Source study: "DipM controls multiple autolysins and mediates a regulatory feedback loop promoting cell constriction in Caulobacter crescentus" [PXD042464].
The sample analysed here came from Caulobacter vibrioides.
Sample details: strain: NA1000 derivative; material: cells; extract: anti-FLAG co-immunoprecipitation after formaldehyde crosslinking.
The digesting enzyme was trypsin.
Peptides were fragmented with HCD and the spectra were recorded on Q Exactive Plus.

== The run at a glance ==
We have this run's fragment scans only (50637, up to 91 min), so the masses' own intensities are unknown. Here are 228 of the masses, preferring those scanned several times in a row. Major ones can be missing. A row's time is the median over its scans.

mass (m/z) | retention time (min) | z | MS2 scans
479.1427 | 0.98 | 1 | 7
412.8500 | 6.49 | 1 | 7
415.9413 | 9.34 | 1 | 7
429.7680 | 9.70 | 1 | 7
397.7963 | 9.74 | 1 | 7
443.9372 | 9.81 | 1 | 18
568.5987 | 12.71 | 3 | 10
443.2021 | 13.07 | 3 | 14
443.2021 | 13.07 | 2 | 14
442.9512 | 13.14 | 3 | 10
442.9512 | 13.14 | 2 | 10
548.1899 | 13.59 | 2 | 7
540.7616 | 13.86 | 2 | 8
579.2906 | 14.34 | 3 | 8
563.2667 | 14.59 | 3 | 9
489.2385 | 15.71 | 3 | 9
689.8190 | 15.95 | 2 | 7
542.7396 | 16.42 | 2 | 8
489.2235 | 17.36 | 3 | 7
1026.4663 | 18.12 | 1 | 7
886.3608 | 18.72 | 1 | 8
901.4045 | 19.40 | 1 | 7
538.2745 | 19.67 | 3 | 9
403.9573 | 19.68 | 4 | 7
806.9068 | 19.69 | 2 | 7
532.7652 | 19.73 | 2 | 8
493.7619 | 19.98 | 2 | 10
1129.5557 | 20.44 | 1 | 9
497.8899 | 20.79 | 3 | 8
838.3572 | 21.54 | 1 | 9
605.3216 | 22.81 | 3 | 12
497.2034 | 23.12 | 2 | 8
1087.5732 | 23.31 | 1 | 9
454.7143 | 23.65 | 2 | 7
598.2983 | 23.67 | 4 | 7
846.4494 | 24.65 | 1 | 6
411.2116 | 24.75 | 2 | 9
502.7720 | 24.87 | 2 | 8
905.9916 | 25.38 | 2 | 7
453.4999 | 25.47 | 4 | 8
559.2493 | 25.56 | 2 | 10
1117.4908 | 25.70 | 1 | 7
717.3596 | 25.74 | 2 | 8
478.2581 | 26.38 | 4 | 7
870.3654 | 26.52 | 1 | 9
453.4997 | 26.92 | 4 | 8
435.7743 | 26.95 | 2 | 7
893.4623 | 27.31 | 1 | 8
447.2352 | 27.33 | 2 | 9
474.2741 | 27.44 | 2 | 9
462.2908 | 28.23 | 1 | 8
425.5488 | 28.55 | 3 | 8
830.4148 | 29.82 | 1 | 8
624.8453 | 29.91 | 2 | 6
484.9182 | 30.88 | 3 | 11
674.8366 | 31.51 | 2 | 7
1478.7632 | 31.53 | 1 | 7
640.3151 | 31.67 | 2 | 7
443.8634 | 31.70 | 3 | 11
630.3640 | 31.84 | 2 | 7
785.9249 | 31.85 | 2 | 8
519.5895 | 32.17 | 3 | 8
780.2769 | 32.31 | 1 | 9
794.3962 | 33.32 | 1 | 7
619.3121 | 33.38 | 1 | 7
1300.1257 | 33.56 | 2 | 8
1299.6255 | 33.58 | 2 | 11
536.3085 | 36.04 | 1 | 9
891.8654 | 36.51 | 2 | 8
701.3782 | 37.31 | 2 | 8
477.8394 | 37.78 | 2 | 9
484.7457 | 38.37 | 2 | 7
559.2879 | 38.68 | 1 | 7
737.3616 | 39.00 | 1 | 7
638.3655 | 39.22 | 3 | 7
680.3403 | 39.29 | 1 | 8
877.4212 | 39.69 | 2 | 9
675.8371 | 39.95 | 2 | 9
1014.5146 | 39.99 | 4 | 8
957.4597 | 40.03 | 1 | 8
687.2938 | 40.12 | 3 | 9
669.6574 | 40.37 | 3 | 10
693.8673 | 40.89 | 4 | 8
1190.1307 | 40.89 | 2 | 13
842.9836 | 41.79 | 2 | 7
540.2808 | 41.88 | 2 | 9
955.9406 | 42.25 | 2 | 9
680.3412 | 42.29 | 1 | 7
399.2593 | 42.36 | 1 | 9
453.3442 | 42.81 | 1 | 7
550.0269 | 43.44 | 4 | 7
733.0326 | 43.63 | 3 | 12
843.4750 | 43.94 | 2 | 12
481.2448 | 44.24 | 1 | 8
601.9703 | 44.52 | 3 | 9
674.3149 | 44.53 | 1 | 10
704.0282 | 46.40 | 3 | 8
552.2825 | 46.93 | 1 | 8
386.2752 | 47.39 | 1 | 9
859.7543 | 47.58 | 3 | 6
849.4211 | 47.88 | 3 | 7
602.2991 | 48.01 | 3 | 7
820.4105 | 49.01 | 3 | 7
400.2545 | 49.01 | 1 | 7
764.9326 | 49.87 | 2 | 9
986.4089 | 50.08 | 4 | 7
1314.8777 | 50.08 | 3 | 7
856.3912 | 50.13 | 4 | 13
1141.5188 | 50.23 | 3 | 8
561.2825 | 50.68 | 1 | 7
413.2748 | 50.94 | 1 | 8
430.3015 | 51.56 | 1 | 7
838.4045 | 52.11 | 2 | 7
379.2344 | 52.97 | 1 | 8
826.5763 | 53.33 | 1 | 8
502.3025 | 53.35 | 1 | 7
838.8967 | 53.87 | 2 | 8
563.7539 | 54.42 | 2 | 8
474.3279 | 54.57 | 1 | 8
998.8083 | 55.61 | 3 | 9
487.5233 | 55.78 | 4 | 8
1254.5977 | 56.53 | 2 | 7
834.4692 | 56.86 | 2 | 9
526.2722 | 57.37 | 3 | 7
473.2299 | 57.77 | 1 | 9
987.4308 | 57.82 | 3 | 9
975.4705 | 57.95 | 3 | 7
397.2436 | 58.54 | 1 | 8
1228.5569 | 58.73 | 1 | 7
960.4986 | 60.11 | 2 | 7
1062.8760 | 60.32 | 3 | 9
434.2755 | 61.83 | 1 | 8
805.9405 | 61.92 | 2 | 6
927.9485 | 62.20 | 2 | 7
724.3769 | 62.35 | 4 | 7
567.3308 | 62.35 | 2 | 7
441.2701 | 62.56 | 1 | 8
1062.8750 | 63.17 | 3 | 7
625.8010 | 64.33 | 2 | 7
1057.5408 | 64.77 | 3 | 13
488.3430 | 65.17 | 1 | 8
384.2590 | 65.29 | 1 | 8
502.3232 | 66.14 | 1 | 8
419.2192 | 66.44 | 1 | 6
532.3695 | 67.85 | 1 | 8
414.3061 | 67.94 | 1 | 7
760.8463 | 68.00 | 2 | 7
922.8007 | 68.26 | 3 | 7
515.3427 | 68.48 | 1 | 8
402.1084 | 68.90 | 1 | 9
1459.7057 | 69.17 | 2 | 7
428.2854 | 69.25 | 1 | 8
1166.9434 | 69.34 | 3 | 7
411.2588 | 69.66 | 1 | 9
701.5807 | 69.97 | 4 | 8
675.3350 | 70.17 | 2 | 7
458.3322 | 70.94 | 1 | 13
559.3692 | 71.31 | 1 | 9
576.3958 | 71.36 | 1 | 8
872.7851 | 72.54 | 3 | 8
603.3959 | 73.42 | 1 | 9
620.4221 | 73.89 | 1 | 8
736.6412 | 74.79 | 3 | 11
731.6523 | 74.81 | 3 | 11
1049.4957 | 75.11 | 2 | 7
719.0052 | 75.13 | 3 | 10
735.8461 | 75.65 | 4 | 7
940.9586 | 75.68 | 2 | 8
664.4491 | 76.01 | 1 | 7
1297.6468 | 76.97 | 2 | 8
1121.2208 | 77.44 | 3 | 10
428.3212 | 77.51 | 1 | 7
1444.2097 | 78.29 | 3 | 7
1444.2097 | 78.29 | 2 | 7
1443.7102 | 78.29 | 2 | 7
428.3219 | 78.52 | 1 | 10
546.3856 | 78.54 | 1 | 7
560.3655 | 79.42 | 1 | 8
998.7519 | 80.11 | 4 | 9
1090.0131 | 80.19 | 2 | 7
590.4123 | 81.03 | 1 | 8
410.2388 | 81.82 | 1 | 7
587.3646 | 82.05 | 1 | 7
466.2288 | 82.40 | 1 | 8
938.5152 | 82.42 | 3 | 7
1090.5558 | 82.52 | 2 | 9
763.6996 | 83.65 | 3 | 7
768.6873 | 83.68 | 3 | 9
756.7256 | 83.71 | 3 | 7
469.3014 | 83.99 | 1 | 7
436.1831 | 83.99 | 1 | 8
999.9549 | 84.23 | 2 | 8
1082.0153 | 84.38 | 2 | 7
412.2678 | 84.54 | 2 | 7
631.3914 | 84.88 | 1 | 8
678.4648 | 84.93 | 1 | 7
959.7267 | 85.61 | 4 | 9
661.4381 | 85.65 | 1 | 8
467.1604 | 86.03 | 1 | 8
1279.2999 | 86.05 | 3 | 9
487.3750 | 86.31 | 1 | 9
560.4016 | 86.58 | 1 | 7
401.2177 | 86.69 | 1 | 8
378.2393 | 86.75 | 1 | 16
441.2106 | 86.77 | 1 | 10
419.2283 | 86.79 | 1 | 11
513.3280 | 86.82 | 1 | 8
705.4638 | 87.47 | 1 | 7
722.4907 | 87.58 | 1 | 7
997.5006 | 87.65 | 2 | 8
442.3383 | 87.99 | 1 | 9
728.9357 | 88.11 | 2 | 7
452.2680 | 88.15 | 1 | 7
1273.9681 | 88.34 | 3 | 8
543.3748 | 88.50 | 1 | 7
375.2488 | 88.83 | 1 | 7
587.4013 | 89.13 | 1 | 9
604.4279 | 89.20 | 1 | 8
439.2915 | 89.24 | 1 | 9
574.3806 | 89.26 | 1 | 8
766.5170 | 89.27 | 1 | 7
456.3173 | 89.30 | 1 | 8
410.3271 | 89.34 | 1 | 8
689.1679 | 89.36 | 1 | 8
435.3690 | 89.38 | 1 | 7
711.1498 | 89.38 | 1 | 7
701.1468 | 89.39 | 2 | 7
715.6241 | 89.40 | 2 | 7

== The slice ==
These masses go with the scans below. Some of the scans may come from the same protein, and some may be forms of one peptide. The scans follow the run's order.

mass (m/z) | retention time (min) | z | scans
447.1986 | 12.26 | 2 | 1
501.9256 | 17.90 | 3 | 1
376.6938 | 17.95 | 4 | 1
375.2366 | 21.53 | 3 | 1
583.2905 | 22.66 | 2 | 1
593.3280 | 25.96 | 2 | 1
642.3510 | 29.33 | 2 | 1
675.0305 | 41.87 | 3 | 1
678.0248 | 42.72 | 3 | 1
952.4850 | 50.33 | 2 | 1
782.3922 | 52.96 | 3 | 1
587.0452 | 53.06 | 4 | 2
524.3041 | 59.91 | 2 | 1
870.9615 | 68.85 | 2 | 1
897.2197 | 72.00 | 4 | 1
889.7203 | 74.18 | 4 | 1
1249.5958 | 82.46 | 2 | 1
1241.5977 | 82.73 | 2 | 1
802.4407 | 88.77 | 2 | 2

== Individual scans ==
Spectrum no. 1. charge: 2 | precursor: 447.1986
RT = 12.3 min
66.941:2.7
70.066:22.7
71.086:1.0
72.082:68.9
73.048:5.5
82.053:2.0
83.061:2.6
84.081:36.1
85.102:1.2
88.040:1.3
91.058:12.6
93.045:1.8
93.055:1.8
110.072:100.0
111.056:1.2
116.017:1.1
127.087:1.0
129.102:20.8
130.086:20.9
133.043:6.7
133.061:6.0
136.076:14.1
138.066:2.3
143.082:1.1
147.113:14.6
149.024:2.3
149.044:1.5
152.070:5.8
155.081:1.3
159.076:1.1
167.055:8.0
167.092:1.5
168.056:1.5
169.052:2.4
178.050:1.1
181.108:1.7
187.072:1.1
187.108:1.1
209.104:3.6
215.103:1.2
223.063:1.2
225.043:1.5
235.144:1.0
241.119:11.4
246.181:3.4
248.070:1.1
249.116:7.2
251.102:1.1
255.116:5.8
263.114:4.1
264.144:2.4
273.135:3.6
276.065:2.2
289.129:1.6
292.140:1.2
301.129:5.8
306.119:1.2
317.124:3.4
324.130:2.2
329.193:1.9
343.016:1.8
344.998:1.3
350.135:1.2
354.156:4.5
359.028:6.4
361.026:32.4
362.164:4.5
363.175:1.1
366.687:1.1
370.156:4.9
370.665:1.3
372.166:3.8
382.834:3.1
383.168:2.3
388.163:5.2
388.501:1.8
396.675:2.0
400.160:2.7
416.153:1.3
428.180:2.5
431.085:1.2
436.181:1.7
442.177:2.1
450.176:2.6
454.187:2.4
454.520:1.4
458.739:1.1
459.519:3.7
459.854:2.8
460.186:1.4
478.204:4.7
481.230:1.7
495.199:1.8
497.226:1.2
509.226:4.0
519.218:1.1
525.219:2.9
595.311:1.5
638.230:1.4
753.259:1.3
Ranked matches: no peptide assigned

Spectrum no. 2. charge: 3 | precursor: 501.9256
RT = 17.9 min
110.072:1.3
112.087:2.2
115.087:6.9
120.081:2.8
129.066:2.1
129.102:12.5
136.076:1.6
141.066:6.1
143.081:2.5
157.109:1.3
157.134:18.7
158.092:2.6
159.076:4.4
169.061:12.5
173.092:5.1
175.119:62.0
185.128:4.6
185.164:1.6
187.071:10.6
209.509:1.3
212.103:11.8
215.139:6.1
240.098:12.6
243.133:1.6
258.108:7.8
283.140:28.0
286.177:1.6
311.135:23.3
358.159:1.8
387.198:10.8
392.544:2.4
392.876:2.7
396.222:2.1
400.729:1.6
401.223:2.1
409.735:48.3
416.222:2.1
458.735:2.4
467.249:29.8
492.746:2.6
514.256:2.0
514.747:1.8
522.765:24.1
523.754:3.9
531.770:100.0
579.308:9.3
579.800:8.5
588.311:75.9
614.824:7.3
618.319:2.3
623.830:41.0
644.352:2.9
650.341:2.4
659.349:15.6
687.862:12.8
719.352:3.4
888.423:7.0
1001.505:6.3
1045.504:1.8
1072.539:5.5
Ranked matches:
* EGAAIEDFKRPDR 0.99
Labelled peaks:
m/z 175.119: y1
m/z 387.198: y3
m/z 409.735: y6++
m/z 467.249: y7++
m/z 531.770: y8++
m/z 588.311: y9++
m/z 623.830: y10++
m/z 416.222: y10+++
m/z 659.349: y11++
m/z 687.862: y12++
m/z 187.071: b2
m/z 258.108: b3
m/z 157.109: y1-H2O
m/z 158.092: y1-NH3
m/z 400.729: y6-H2O++
m/z 401.223: y6-NH3++
m/z 458.735: y7-NH3++
m/z 1045.504: y8-NH3
m/z 522.765: y8-H2O++
m/z 579.308: y9-H2O++
m/z 579.800: y9-NH3++
m/z 614.824: y10-H2O++
m/z 650.341: y11-H2O++
m/z 169.061: b2-H2O
m/z 240.098: b3-H2O
m/z 311.135: b4-H2O
m/z 159.076: a2
m/z 115.087: internal-AA-CO
m/z 129.066: internal-GA
m/z 143.081: internal-AA
m/z 157.134: internal-AI-CO
m/z 185.128: internal-AI
m/z 215.139: internal-IE-CO
m/z 243.133: internal-IE
m/z 358.159: internal-IED
m/z 112.087: immonium R-NH3
m/z 120.081: immonium F

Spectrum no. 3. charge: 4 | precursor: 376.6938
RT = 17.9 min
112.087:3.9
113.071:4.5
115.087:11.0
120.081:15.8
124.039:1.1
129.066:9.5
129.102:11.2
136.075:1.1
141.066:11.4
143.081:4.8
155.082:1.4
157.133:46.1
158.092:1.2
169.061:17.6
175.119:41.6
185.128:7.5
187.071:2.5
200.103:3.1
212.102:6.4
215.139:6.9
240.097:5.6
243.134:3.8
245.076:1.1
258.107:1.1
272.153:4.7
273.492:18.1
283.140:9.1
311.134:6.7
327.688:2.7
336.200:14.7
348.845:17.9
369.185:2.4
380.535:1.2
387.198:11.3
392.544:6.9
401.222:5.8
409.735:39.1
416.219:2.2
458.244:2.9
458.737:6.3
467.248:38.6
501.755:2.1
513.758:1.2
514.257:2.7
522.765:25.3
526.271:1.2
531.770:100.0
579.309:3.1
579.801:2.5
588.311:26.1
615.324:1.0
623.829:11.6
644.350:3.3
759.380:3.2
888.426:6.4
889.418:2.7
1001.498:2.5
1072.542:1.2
The same neutral mass as scan 2, at another charge and at about the same time. Shared peaks include that scan's y1, y3, y6++, y7++, y8++, y9++, y10++ and y10+++.
Ranked matches:
* EGAAIEDFKRPDR 0.99
Labelled peaks:
m/z 175.119: y1
m/z 387.198: y3
m/z 272.153: y4++
m/z 336.200: y5++
m/z 409.735: y6++
m/z 273.492: y6+++
m/z 467.248: y7++
m/z 531.770: y8++
m/z 588.311: y9++
m/z 392.544: y9+++
m/z 623.829: y10++
m/z 416.219: y10+++
m/z 187.071: b2
m/z 258.107: b3
m/z 158.092: y1-NH3
m/z 369.185: y3-H2O
m/z 526.271: y4-NH3
m/z 327.688: y5-NH3++
m/z 401.222: y6-NH3++
m/z 458.244: y7-H2O++
m/z 458.737: y7-NH3++
m/z 522.765: y8-H2O++
m/z 579.309: y9-H2O++
m/z 579.801: y9-NH3++
m/z 169.061: b2-H2O
m/z 240.097: b3-H2O
m/z 311.134: b4-H2O
m/z 115.087: internal-AA-CO
m/z 129.066: internal-GA
m/z 143.081: internal-AA
m/z 157.133: internal-AI-CO
m/z 185.128: internal-AI
m/z 200.103: internal-GAA
m/z 215.139: internal-IE-CO
m/z 243.134: internal-IE
m/z 245.076: internal-ED
m/z 112.087: immonium R-NH3
m/z 120.081: immonium F

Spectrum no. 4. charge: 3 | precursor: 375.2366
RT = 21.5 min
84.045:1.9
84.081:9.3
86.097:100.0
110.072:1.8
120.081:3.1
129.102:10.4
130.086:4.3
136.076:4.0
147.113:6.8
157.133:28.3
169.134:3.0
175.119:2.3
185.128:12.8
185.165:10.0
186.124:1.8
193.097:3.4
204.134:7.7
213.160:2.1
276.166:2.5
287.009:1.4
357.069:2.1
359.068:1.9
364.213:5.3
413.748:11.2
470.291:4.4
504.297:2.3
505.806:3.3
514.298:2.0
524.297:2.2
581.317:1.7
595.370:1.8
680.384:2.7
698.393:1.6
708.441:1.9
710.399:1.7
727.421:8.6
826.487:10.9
Ranked matches:
* LAIVGRPNVGK 0.99
Labelled peaks:
m/z 147.113: y1
m/z 204.134: y2
m/z 514.298: y5
m/z 727.421: y7
m/z 364.213: y7++
m/z 826.487: y8
m/z 413.748: y8++
m/z 276.166: y8+++
m/z 470.291: y9++
m/z 505.806: y10++
m/z 185.128: b2
m/z 129.102: y1-H2O
m/z 130.086: y1-NH3
m/z 186.124: y2-H2O
m/z 710.399: y7-NH3
m/z 157.133: a2
m/z 185.165: internal-IV-CO
m/z 213.160: internal-IV
m/z 84.081: immonium K-NH3
m/z 86.097: immonium L/I

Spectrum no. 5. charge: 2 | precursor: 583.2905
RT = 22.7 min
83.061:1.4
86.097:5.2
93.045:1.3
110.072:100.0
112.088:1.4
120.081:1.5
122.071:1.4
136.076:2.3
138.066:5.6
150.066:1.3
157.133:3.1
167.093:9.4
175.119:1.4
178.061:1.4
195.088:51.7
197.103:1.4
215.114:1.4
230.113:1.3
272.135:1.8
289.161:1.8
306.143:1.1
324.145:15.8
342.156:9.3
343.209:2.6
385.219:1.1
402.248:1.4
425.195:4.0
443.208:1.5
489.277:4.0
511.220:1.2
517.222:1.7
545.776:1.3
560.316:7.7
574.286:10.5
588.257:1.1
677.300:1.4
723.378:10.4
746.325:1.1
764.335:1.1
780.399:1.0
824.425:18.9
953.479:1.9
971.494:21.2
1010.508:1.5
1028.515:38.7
Ranked matches:
* HGFTYASIGRG 0.99
Labelled peaks:
m/z 289.161: y3
m/z 402.248: y4
m/z 489.277: y5
m/z 560.316: y6
m/z 723.378: y7
m/z 824.425: y8
m/z 971.494: y9
m/z 1028.515: y10
m/z 195.088: b2
m/z 342.156: b3
m/z 443.208: b4
m/z 677.300: b6
m/z 764.335: b7
m/z 545.776: b10++
m/z 215.114: y2-NH3
m/z 272.135: y3-NH3
m/z 385.219: y4-NH3
m/z 953.479: y9-H2O
m/z 1010.508: y10-H2O
m/z 324.145: b3-H2O
m/z 425.195: b4-H2O
m/z 588.257: b5-H2O
m/z 746.325: b7-H2O
m/z 167.093: a2
m/z 574.286: parent-H2O++
m/z 306.143: internal-GFT
m/z 86.097: immonium L/I
m/z 110.072: immonium H
m/z 112.088: immonium R-NH3
m/z 120.081: immonium F
m/z 136.076: immonium Y

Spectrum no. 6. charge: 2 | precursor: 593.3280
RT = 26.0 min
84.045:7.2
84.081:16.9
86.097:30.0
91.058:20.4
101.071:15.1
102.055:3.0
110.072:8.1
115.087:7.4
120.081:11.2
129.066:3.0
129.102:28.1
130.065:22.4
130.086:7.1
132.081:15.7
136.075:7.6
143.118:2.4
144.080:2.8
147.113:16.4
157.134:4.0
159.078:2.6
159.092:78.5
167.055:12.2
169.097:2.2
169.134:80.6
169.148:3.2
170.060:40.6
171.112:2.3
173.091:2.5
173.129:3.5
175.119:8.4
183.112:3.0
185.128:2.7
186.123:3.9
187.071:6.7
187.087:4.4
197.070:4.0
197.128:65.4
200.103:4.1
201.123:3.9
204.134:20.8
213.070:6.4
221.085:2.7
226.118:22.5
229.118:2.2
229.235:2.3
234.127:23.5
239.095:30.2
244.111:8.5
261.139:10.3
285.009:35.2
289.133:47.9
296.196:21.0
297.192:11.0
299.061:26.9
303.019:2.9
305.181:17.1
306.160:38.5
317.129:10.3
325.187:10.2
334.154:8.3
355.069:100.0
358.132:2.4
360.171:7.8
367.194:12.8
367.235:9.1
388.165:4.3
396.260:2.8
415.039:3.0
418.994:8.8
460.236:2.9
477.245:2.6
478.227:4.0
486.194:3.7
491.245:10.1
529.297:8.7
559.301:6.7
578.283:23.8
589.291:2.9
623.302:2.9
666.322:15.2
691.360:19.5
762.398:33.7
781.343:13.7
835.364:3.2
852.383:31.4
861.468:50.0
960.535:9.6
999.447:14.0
Ranked matches:
* GAPVVALSGETGK 0.99
Labelled peaks:
m/z 147.113: y1
m/z 204.134: y2
m/z 305.181: y3
m/z 491.245: y5
m/z 578.283: y6
m/z 691.360: y7
m/z 762.398: y8
m/z 861.468: y9
m/z 960.535: y10
m/z 529.297: y11++
m/z 129.066: b2
m/z 226.118: b3
m/z 325.187: b4
m/z 129.102: y1-H2O
m/z 130.086: y1-NH3
m/z 186.123: y2-H2O
m/z 101.071: a2
m/z 297.192: a4
m/z 296.196: internal-PVV
m/z 367.235: internal-APVV
m/z 84.045: immonium E-H2O
m/z 84.081: immonium K-NH3
m/z 86.097: immonium L/I
m/z 102.055: immonium E
Probably co-isolated: WFADGNQYGK [z=2] - b2 334.154, y3 367.194, y6 666.322, y7 781.343, y8 852.383, y9 999.447

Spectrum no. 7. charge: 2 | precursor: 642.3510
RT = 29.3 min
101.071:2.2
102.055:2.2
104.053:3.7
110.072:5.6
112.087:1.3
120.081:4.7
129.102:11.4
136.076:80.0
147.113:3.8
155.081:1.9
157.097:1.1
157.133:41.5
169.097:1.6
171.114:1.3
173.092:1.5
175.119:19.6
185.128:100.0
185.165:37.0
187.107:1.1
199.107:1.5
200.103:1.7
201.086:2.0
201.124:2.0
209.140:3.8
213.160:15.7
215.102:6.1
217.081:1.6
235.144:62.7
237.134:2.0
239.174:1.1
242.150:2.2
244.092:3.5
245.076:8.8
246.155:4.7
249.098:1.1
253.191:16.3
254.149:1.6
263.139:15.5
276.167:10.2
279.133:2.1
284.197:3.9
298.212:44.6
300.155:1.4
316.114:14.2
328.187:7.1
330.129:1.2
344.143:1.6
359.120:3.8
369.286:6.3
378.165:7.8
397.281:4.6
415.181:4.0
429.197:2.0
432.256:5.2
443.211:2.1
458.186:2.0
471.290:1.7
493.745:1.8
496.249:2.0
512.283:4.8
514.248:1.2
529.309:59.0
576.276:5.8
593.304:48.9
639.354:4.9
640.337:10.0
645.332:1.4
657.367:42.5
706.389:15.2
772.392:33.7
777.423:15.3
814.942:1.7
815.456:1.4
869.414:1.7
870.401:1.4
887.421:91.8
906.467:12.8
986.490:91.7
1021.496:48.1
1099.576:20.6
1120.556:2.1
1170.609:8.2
Ranked matches:
* LAIVDDQPGVTR 0.99
Labelled peaks:
m/z 175.119: y1
m/z 276.167: y2
m/z 432.256: y4
m/z 529.309: y5
m/z 657.367: y6
m/z 772.392: y7
m/z 887.421: y8
m/z 986.490: y9
m/z 493.745: y9++
m/z 1099.576: y10
m/z 1170.609: y11
m/z 185.128: b2
m/z 298.212: b3
m/z 397.281: b4
m/z 512.283: y5-NH3
m/z 639.354: y6-H2O
m/z 640.337: y6-NH3
m/z 869.414: y8-H2O
m/z 870.401: y8-NH3
m/z 157.133: a2
m/z 369.286: a4
m/z 129.102: internal-GV-CO
m/z 155.081: internal-PG
m/z 157.097: internal-GV
m/z 185.165: internal-IV-CO
m/z 187.107: internal-VD-CO
m/z 201.124: internal-VT
m/z 213.160: internal-IV
m/z 215.102: internal-VD
m/z 244.092: internal-DQ
m/z 254.149: internal-PGV
m/z 284.197: internal-AIV
m/z 328.187: internal-IVD
m/z 330.129: internal-VDD
m/z 359.120: internal-DDQ
m/z 443.211: internal-IVDD
m/z 458.186: internal-VDDQ
m/z 101.071: immonium Q
m/z 112.087: immonium R-NH3

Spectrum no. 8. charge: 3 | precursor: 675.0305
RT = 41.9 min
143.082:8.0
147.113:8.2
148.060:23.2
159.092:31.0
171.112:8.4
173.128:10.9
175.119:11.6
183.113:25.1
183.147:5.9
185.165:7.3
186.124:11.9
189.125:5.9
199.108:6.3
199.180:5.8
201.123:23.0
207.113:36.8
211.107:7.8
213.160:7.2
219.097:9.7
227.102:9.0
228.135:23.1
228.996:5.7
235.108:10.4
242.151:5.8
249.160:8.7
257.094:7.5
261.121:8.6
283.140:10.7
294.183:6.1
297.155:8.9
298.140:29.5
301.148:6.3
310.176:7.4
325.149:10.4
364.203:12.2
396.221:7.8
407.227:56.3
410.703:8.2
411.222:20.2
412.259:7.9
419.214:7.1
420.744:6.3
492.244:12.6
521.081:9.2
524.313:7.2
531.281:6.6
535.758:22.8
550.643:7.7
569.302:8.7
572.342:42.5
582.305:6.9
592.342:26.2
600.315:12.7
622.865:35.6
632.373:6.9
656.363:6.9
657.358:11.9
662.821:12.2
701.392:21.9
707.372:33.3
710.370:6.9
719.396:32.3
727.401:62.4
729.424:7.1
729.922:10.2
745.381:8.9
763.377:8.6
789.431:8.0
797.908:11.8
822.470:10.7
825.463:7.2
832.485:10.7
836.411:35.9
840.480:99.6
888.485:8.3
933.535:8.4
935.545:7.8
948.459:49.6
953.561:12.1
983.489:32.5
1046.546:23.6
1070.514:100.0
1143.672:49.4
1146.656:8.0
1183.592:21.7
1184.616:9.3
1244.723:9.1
Ranked matches:
* KSITPEALISFEDGKPYK 0.99
Labelled peaks:
m/z 147.113: y1
m/z 310.176: y2
m/z 407.227: y3
m/z 592.342: y5
m/z 707.372: y6
m/z 836.411: y7
m/z 983.489: y8
m/z 492.244: y8++
m/z 1070.514: y9
m/z 535.758: y9++
m/z 1183.592: y10
m/z 656.363: b6
m/z 727.401: b7
m/z 364.203: b7++
m/z 840.480: b8
m/z 420.744: b8++
m/z 953.561: b9
m/z 199.108: b2-NH3
m/z 412.259: b4-H2O
m/z 710.370: b7-NH3
m/z 822.470: b8-H2O
m/z 935.545: b9-H2O
m/z 173.128: internal-SI-CO
m/z 183.113: internal-SI-H2O
m/z 186.124: internal-GK
m/z 201.123: internal-SI
m/z 207.113: internal-SF-CO
m/z 227.102: internal-PE
m/z 235.108: internal-SF
m/z 261.121: internal-PY
m/z 298.140: internal-PEA
m/z 301.148: internal-DGK
m/z 411.222: internal-PEAL

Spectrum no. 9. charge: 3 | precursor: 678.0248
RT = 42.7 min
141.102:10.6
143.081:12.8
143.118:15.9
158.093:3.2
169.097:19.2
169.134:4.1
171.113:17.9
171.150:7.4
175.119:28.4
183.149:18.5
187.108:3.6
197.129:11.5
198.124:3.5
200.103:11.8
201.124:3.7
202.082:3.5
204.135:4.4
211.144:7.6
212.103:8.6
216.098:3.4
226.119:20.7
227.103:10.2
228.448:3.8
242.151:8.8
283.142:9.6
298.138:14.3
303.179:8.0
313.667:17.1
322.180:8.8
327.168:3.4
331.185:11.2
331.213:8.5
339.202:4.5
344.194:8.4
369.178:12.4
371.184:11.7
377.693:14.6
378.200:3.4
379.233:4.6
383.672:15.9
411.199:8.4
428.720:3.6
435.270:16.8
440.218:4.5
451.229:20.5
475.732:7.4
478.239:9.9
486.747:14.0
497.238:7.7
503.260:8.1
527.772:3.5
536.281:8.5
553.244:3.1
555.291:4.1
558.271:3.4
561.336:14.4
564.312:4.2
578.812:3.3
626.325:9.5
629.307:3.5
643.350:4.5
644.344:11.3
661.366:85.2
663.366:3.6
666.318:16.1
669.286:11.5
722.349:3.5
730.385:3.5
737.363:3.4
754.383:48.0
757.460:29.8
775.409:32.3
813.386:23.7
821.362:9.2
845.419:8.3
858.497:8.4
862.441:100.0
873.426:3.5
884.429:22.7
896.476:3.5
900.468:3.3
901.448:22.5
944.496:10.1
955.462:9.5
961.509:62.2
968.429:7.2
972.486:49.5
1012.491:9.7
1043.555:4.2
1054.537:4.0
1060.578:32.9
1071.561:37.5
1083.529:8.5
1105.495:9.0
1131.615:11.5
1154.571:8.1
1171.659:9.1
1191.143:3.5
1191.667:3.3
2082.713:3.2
Ranked matches:
* KTNPNAQFAVVSNPEFLR 0.99
Labelled peaks:
m/z 175.119: y1
m/z 435.270: y3
m/z 564.312: y4
m/z 661.366: y5
m/z 331.185: y5++
m/z 775.409: y6
m/z 862.441: y7
m/z 961.509: y8
m/z 1060.578: y9
m/z 1131.615: y10
m/z 344.194: b3
m/z 555.291: b5
m/z 626.325: b6
m/z 313.667: b6++
m/z 754.383: b7
m/z 377.693: b7++
m/z 901.448: b8
m/z 451.229: b8++
m/z 972.486: b9
m/z 486.747: b9++
m/z 1071.561: b10
m/z 536.281: b10++
m/z 158.093: y1-NH3
m/z 643.350: y5-H2O
m/z 644.344: y5-NH3
m/z 322.180: y5-H2O++
m/z 845.419: y7-NH3
m/z 1043.555: y9-NH3
m/z 730.385: y13-H2O++
m/z 327.168: b3-NH3
m/z 737.363: b7-NH3
m/z 369.178: b7-NH3++
m/z 884.429: b8-NH3
m/z 955.462: b9-NH3
m/z 478.239: b9-NH3++
m/z 1054.537: b10-NH3
m/z 527.772: b10-NH3++
m/z 944.496: a9
m/z 143.118: internal-AV-CO
m/z 169.097: internal-VS-H2O
m/z 171.113: internal-AV
m/z 187.108: internal-VS
m/z 200.103: internal-AQ
m/z 202.082: internal-SN
m/z 212.103: internal-NP
m/z 216.098: internal-TN
m/z 227.103: internal-PE
m/z 283.142: internal-PNA
m/z 411.199: internal-PNAQ
m/z 558.271: internal-PNAQF
m/z 629.307: internal-PNAQFA

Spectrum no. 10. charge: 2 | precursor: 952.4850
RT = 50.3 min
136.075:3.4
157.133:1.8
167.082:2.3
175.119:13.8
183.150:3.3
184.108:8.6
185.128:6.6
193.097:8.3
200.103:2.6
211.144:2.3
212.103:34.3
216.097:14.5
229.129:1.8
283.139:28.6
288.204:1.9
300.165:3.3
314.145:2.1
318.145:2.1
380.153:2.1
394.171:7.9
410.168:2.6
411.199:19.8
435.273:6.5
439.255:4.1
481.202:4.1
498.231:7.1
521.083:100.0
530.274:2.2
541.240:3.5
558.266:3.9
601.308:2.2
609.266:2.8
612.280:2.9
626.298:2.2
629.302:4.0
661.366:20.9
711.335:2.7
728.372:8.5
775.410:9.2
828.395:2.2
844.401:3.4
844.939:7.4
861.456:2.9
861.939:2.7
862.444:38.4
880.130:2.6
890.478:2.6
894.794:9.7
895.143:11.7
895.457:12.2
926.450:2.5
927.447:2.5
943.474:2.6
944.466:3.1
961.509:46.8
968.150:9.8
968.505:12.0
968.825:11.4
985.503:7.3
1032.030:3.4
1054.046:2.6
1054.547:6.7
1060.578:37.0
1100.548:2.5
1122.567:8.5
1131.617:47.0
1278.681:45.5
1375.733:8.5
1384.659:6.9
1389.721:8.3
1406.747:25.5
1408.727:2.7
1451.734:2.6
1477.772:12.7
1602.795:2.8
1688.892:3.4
Relative to scan 9, this peptide measures about 128.10 Da lighter. Shared peaks include scan 9's y1, y3, y5, y6, y7, y8, y9 and y10. Shifted by that mass: that scan's b3 to 216.097 (b2 here), b6 to 498.231 (b5 here), b7 to 626.298 (b6 here), b9 to 844.401 (b8 here), b10 to 943.474 (b9 here).
Ranked matches:
* TNPNAQFAVVSNPEFLR 0.99
Labelled peaks:
m/z 175.119: y1
m/z 288.204: y2
m/z 435.273: y3
m/z 661.366: y5
m/z 775.410: y6
m/z 862.444: y7
m/z 961.509: y8
m/z 1060.578: y9
m/z 1131.617: y10
m/z 1278.681: y11
m/z 1406.747: y12
m/z 1477.772: y13
m/z 1688.892: y15
m/z 844.939: y15++
m/z 216.097: b2
m/z 498.231: b5
m/z 626.298: b6
m/z 844.401: b8
m/z 943.474: b9
m/z 1389.721: y12-NH3
m/z 410.168: b4-NH3
m/z 481.202: b5-NH3
m/z 609.266: b6-NH3
m/z 926.450: b9-NH3
m/z 184.108: internal-NP-CO
m/z 200.103: internal-AQ
m/z 212.103: internal-NP
m/z 283.139: internal-PNA
m/z 314.145: internal-NAQ
m/z 411.199: internal-PNAQ
m/z 558.266: internal-PNAQF
m/z 629.302: internal-PNAQFA
m/z 927.447: b9-NH3 iso1

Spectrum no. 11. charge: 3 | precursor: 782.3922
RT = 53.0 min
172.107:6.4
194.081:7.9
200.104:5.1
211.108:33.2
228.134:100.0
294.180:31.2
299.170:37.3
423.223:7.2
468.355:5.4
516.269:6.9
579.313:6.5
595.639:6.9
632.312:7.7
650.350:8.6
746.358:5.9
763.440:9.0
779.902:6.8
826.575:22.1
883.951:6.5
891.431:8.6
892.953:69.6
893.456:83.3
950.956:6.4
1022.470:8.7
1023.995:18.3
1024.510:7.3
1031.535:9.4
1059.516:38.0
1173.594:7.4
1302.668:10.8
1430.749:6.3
Ranked matches:
* VQAFDPEGAKEAAHMLAGVEFK 0.99
Labelled peaks:
m/z 294.180: y2
m/z 423.223: y3
m/z 579.313: y5
m/z 650.350: y6
m/z 763.440: y7
m/z 1031.535: y9
m/z 516.269: y9++
m/z 1173.594: y11
m/z 1302.668: y12
m/z 1430.749: y13
m/z 779.902: y15++
m/z 892.953: y17++
m/z 1023.995: y19++
m/z 1059.516: y20++
m/z 228.134: b2
m/z 299.170: b3
m/z 883.951: y17-H2O++
m/z 211.108: b2-NH3
m/z 172.107: internal-QA-CO
m/z 200.104: internal-QA
m/z 893.456: y17++ iso1

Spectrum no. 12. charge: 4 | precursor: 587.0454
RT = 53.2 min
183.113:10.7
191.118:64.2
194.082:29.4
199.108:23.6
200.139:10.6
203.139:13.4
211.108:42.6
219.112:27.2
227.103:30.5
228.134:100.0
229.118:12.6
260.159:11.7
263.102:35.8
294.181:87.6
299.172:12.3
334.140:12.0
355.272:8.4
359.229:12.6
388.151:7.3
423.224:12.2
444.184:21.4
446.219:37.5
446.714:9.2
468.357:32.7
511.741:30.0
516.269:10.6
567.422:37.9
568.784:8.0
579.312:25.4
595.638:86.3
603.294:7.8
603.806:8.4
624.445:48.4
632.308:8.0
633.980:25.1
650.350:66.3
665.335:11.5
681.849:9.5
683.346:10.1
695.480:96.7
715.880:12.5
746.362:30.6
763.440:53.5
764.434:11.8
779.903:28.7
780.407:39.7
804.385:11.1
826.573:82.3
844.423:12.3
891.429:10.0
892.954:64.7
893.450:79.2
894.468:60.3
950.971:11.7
Same neutral mass as scan 11, in a different charge state and at about the same time. The peaks in common include that scan's y2, y3, y5, y6, y7, y9++, y15++ and y17++.
Ranked matches:
* VQAFDPEGAKEAAHMLAGVEFK 0.99
Labelled peaks:
m/z 294.181: y2
m/z 423.224: y3
m/z 579.312: y5
m/z 650.350: y6
m/z 763.440: y7
m/z 894.468: y8
m/z 516.269: y9++
m/z 715.880: y13++
m/z 779.903: y15++
m/z 844.423: y16++
m/z 892.954: y17++
m/z 595.638: y17+++
m/z 633.980: y18+++
m/z 228.134: b2
m/z 299.172: b3
m/z 211.108: b2-NH3
m/z 200.139: a2
m/z 191.118: internal-AF-CO
m/z 199.108: internal-PE-CO
m/z 219.112: internal-AF
m/z 227.103: internal-PE
m/z 229.118: internal-VE
m/z 263.102: internal-FD
m/z 334.140: internal-AFD
m/z 780.407: y15++ iso1
m/z 893.450: y17++ iso1

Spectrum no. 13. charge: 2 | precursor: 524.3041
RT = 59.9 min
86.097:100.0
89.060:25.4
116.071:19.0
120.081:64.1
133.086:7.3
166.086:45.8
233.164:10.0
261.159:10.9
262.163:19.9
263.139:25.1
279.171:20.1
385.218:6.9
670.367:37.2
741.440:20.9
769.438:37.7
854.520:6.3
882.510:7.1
Ranked matches:
* ARPPTFVLF 0.70
Labelled peaks:
m/z 166.086: y1
m/z 279.171: y2
m/z 670.367: b6
m/z 769.438: b7
m/z 385.218: b7++
m/z 882.510: b8
m/z 261.159: y2-H2O
m/z 741.440: a7
m/z 854.520: a8
m/z 86.097: immonium L/I
m/z 120.081: immonium F

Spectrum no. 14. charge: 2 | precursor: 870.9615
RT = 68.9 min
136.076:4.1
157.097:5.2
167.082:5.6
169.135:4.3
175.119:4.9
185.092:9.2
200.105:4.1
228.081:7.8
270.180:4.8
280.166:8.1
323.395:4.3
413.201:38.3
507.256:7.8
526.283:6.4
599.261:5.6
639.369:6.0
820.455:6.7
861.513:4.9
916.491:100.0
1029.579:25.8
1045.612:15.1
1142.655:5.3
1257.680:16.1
Ranked matches:
* DAPSLDILPALQTMGAK 0.90
Labelled peaks:
m/z 507.256: y5
m/z 916.491: y9
m/z 1029.579: y10
m/z 1142.655: y11
m/z 1257.680: y12
m/z 599.261: b6
m/z 157.097: internal-PS-CO
m/z 167.082: internal-PS-H2O
m/z 185.092: internal-PS
m/z 413.201: internal-PSLD
m/z 526.283: internal-PSLDI
m/z 639.369: internal-PSLDIL

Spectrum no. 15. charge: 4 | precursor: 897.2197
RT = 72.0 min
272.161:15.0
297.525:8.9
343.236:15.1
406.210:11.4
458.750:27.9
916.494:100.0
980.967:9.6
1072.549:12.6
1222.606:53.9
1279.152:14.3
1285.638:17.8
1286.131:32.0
Ranked matches:
* TIGVLGVTFKPNTDDMRDAPSLDILPALQTMGAK 0.60
Labelled peaks:
m/z 406.210: y4
m/z 916.494: y9
m/z 458.750: y9++
m/z 1285.638: y24++
m/z 1072.549: y30+++
m/z 272.161: b3
m/z 1222.606: b23++
m/z 1279.152: b24++
m/z 1286.131: y24++ iso1

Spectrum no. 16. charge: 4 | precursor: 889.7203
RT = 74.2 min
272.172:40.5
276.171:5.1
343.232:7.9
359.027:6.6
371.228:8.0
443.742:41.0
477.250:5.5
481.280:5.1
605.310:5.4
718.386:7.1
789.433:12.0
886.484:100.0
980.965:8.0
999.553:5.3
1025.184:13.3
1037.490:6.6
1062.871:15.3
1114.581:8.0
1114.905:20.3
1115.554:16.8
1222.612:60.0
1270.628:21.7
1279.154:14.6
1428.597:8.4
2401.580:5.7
Ranked matches:
* TIGVLGVTFKPNTDDMRDAPSLDILPALQAMGAK 0.90
Labelled peaks:
m/z 477.250: y5
m/z 605.310: y6
m/z 718.386: y7
m/z 789.433: y8
m/z 886.484: y9
m/z 443.742: y9++
m/z 1270.628: y24++
m/z 1114.581: y32+++
m/z 371.228: b4
m/z 1222.612: b23++
m/z 1279.154: b24++
m/z 343.232: a4
m/z 276.171: internal-FK
m/z 481.280: internal-PALQA

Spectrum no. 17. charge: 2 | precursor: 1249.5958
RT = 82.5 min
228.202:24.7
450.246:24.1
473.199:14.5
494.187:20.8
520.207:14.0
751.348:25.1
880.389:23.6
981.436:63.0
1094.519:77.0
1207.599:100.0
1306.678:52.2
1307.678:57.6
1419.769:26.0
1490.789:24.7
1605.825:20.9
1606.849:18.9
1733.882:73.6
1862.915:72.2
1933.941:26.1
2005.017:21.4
Ranked matches:
* SGAYDAAEGADALVILTEWDQFR 0.99
Labelled peaks:
m/z 450.246: y3
m/z 751.348: y5
m/z 880.389: y6
m/z 981.436: y7
m/z 1094.519: y8
m/z 1207.599: y9
m/z 1306.678: y10
m/z 1419.769: y11
m/z 1490.789: y12
m/z 1605.825: y13
m/z 1733.882: y15
m/z 1862.915: y16
m/z 2005.017: y18
m/z 494.187: b5
m/z 1933.941: b19
m/z 1307.678: y10 iso1

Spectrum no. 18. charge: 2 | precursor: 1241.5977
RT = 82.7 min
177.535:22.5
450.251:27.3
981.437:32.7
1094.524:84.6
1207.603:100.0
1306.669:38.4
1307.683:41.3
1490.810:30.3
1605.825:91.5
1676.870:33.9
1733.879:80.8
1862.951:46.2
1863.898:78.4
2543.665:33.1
Ranked matches:
* AGAYDAAEGADALVILTEWDQFR 0.90
Labelled peaks:
m/z 450.251: y3
m/z 981.437: y7
m/z 1094.524: y8
m/z 1207.603: y9
m/z 1306.669: y10
m/z 1490.810: y12
m/z 1605.825: y13
m/z 1676.870: y14
m/z 1733.879: y15
m/z 1862.951: y16
m/z 1307.683: y10 iso1

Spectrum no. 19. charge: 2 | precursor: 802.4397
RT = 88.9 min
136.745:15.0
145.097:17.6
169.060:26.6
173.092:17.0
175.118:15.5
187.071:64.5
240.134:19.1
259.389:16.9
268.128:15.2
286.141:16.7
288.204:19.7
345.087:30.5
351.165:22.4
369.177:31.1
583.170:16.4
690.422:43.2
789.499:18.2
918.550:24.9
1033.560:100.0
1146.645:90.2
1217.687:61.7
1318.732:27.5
Ranked matches:
* EGVTALDEVFAAILR 0.99
Labelled peaks:
m/z 175.118: y1
m/z 288.204: y2
m/z 690.422: y6
m/z 789.499: y7
m/z 918.550: y8
m/z 1033.560: y9
m/z 1146.645: y10
m/z 1217.687: y11
m/z 1318.732: y12
m/z 187.071: b2
m/z 286.141: b3
m/z 169.060: b2-H2O
m/z 268.128: b3-H2O
m/z 369.177: b4-H2O
m/z 145.097: internal-TA-CO
m/z 173.092: internal-TA

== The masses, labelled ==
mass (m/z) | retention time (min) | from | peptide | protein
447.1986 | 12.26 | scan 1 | unlabelled | -
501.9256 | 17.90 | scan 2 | EGAAIEDFKRPDR | UDP-glucose 6-dehydrogenase (A0A0H3C9U8)
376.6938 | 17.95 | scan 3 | EGAAIEDFKRPDR | UDP-glucose 6-dehydrogenase (A0A0H3C9U8)
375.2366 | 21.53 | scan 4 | LAIVGRPNVGK | der
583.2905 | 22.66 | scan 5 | HGFTYASIGRG | a variant or close relative of UDP-glucose 6-dehydrogenase (A0A0H3C9U8)
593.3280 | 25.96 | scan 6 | GAPVVALSGETGK | der
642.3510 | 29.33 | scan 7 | LAIVDDQPGVTR | der
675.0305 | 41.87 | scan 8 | KSITPEALISFEDGKPYK | mucR1
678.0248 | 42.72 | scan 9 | KTNPNAQFAVVSNPEFLR | a variant or close relative of UDP-glucose 6-dehydrogenase (A0A0H3C9U8)
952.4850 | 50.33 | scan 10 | TNPNAQFAVVSNPEFLR | a variant or close relative of UDP-glucose 6-dehydrogenase (A0A0H3C9U8)
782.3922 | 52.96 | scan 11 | VQAFDPEGAKEAAHMLAGVEFK | UDP-glucose 6-dehydrogenase (A0A0H3C9U8)
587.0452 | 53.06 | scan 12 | VQAFDPEGAKEAAHMLAGVEFK | UDP-glucose 6-dehydrogenase (A0A0H3C9U8)
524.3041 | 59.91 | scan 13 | ARPPTFVLF (uncertain) | der, if the peptide is right
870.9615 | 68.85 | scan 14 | DAPSLDILPALQTMGAK | UDP-glucose 6-dehydrogenase (A0A0H3C9U8)
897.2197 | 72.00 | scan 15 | TIGVLGVTFKPNTDDMRDAPSLDILPALQTMGAK (uncertain) | UDP-glucose 6-dehydrogenase (A0A0H3C9U8), if the peptide is right
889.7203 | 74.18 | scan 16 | TIGVLGVTFKPNTDDMRDAPSLDILPALQAMGAK | a variant or close relative of UDP-glucose 6-dehydrogenase (A0A0H3C9U8)
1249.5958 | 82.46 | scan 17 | SGAYDAAEGADALVILTEWDQFR | a variant or close relative of UDP-glucose 6-dehydrogenase (A0A0H3C9U8)
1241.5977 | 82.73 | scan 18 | AGAYDAAEGADALVILTEWDQFR | UDP-glucose 6-dehydrogenase (A0A0H3C9U8)
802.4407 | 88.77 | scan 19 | EGVTALDEVFAAILR | der

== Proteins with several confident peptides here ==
- Scans 2, 3, 5, 9, 10, 11, 12, 14, 16, 17 and 18: 9 peptides of UDP-glucose 6-dehydrogenase (CCNA_02465, A0A0H3C9U8) or of its close relatives. Scan 15 may belong here too.
- Scans 4, 6, 7 and 19: 4 peptides of GTPase Der (der, A0A0H3CA55). These scans cover residues 5-15, 27-38, 94-108 and 325-337 of its 588 residues. Scan 13 may belong here too.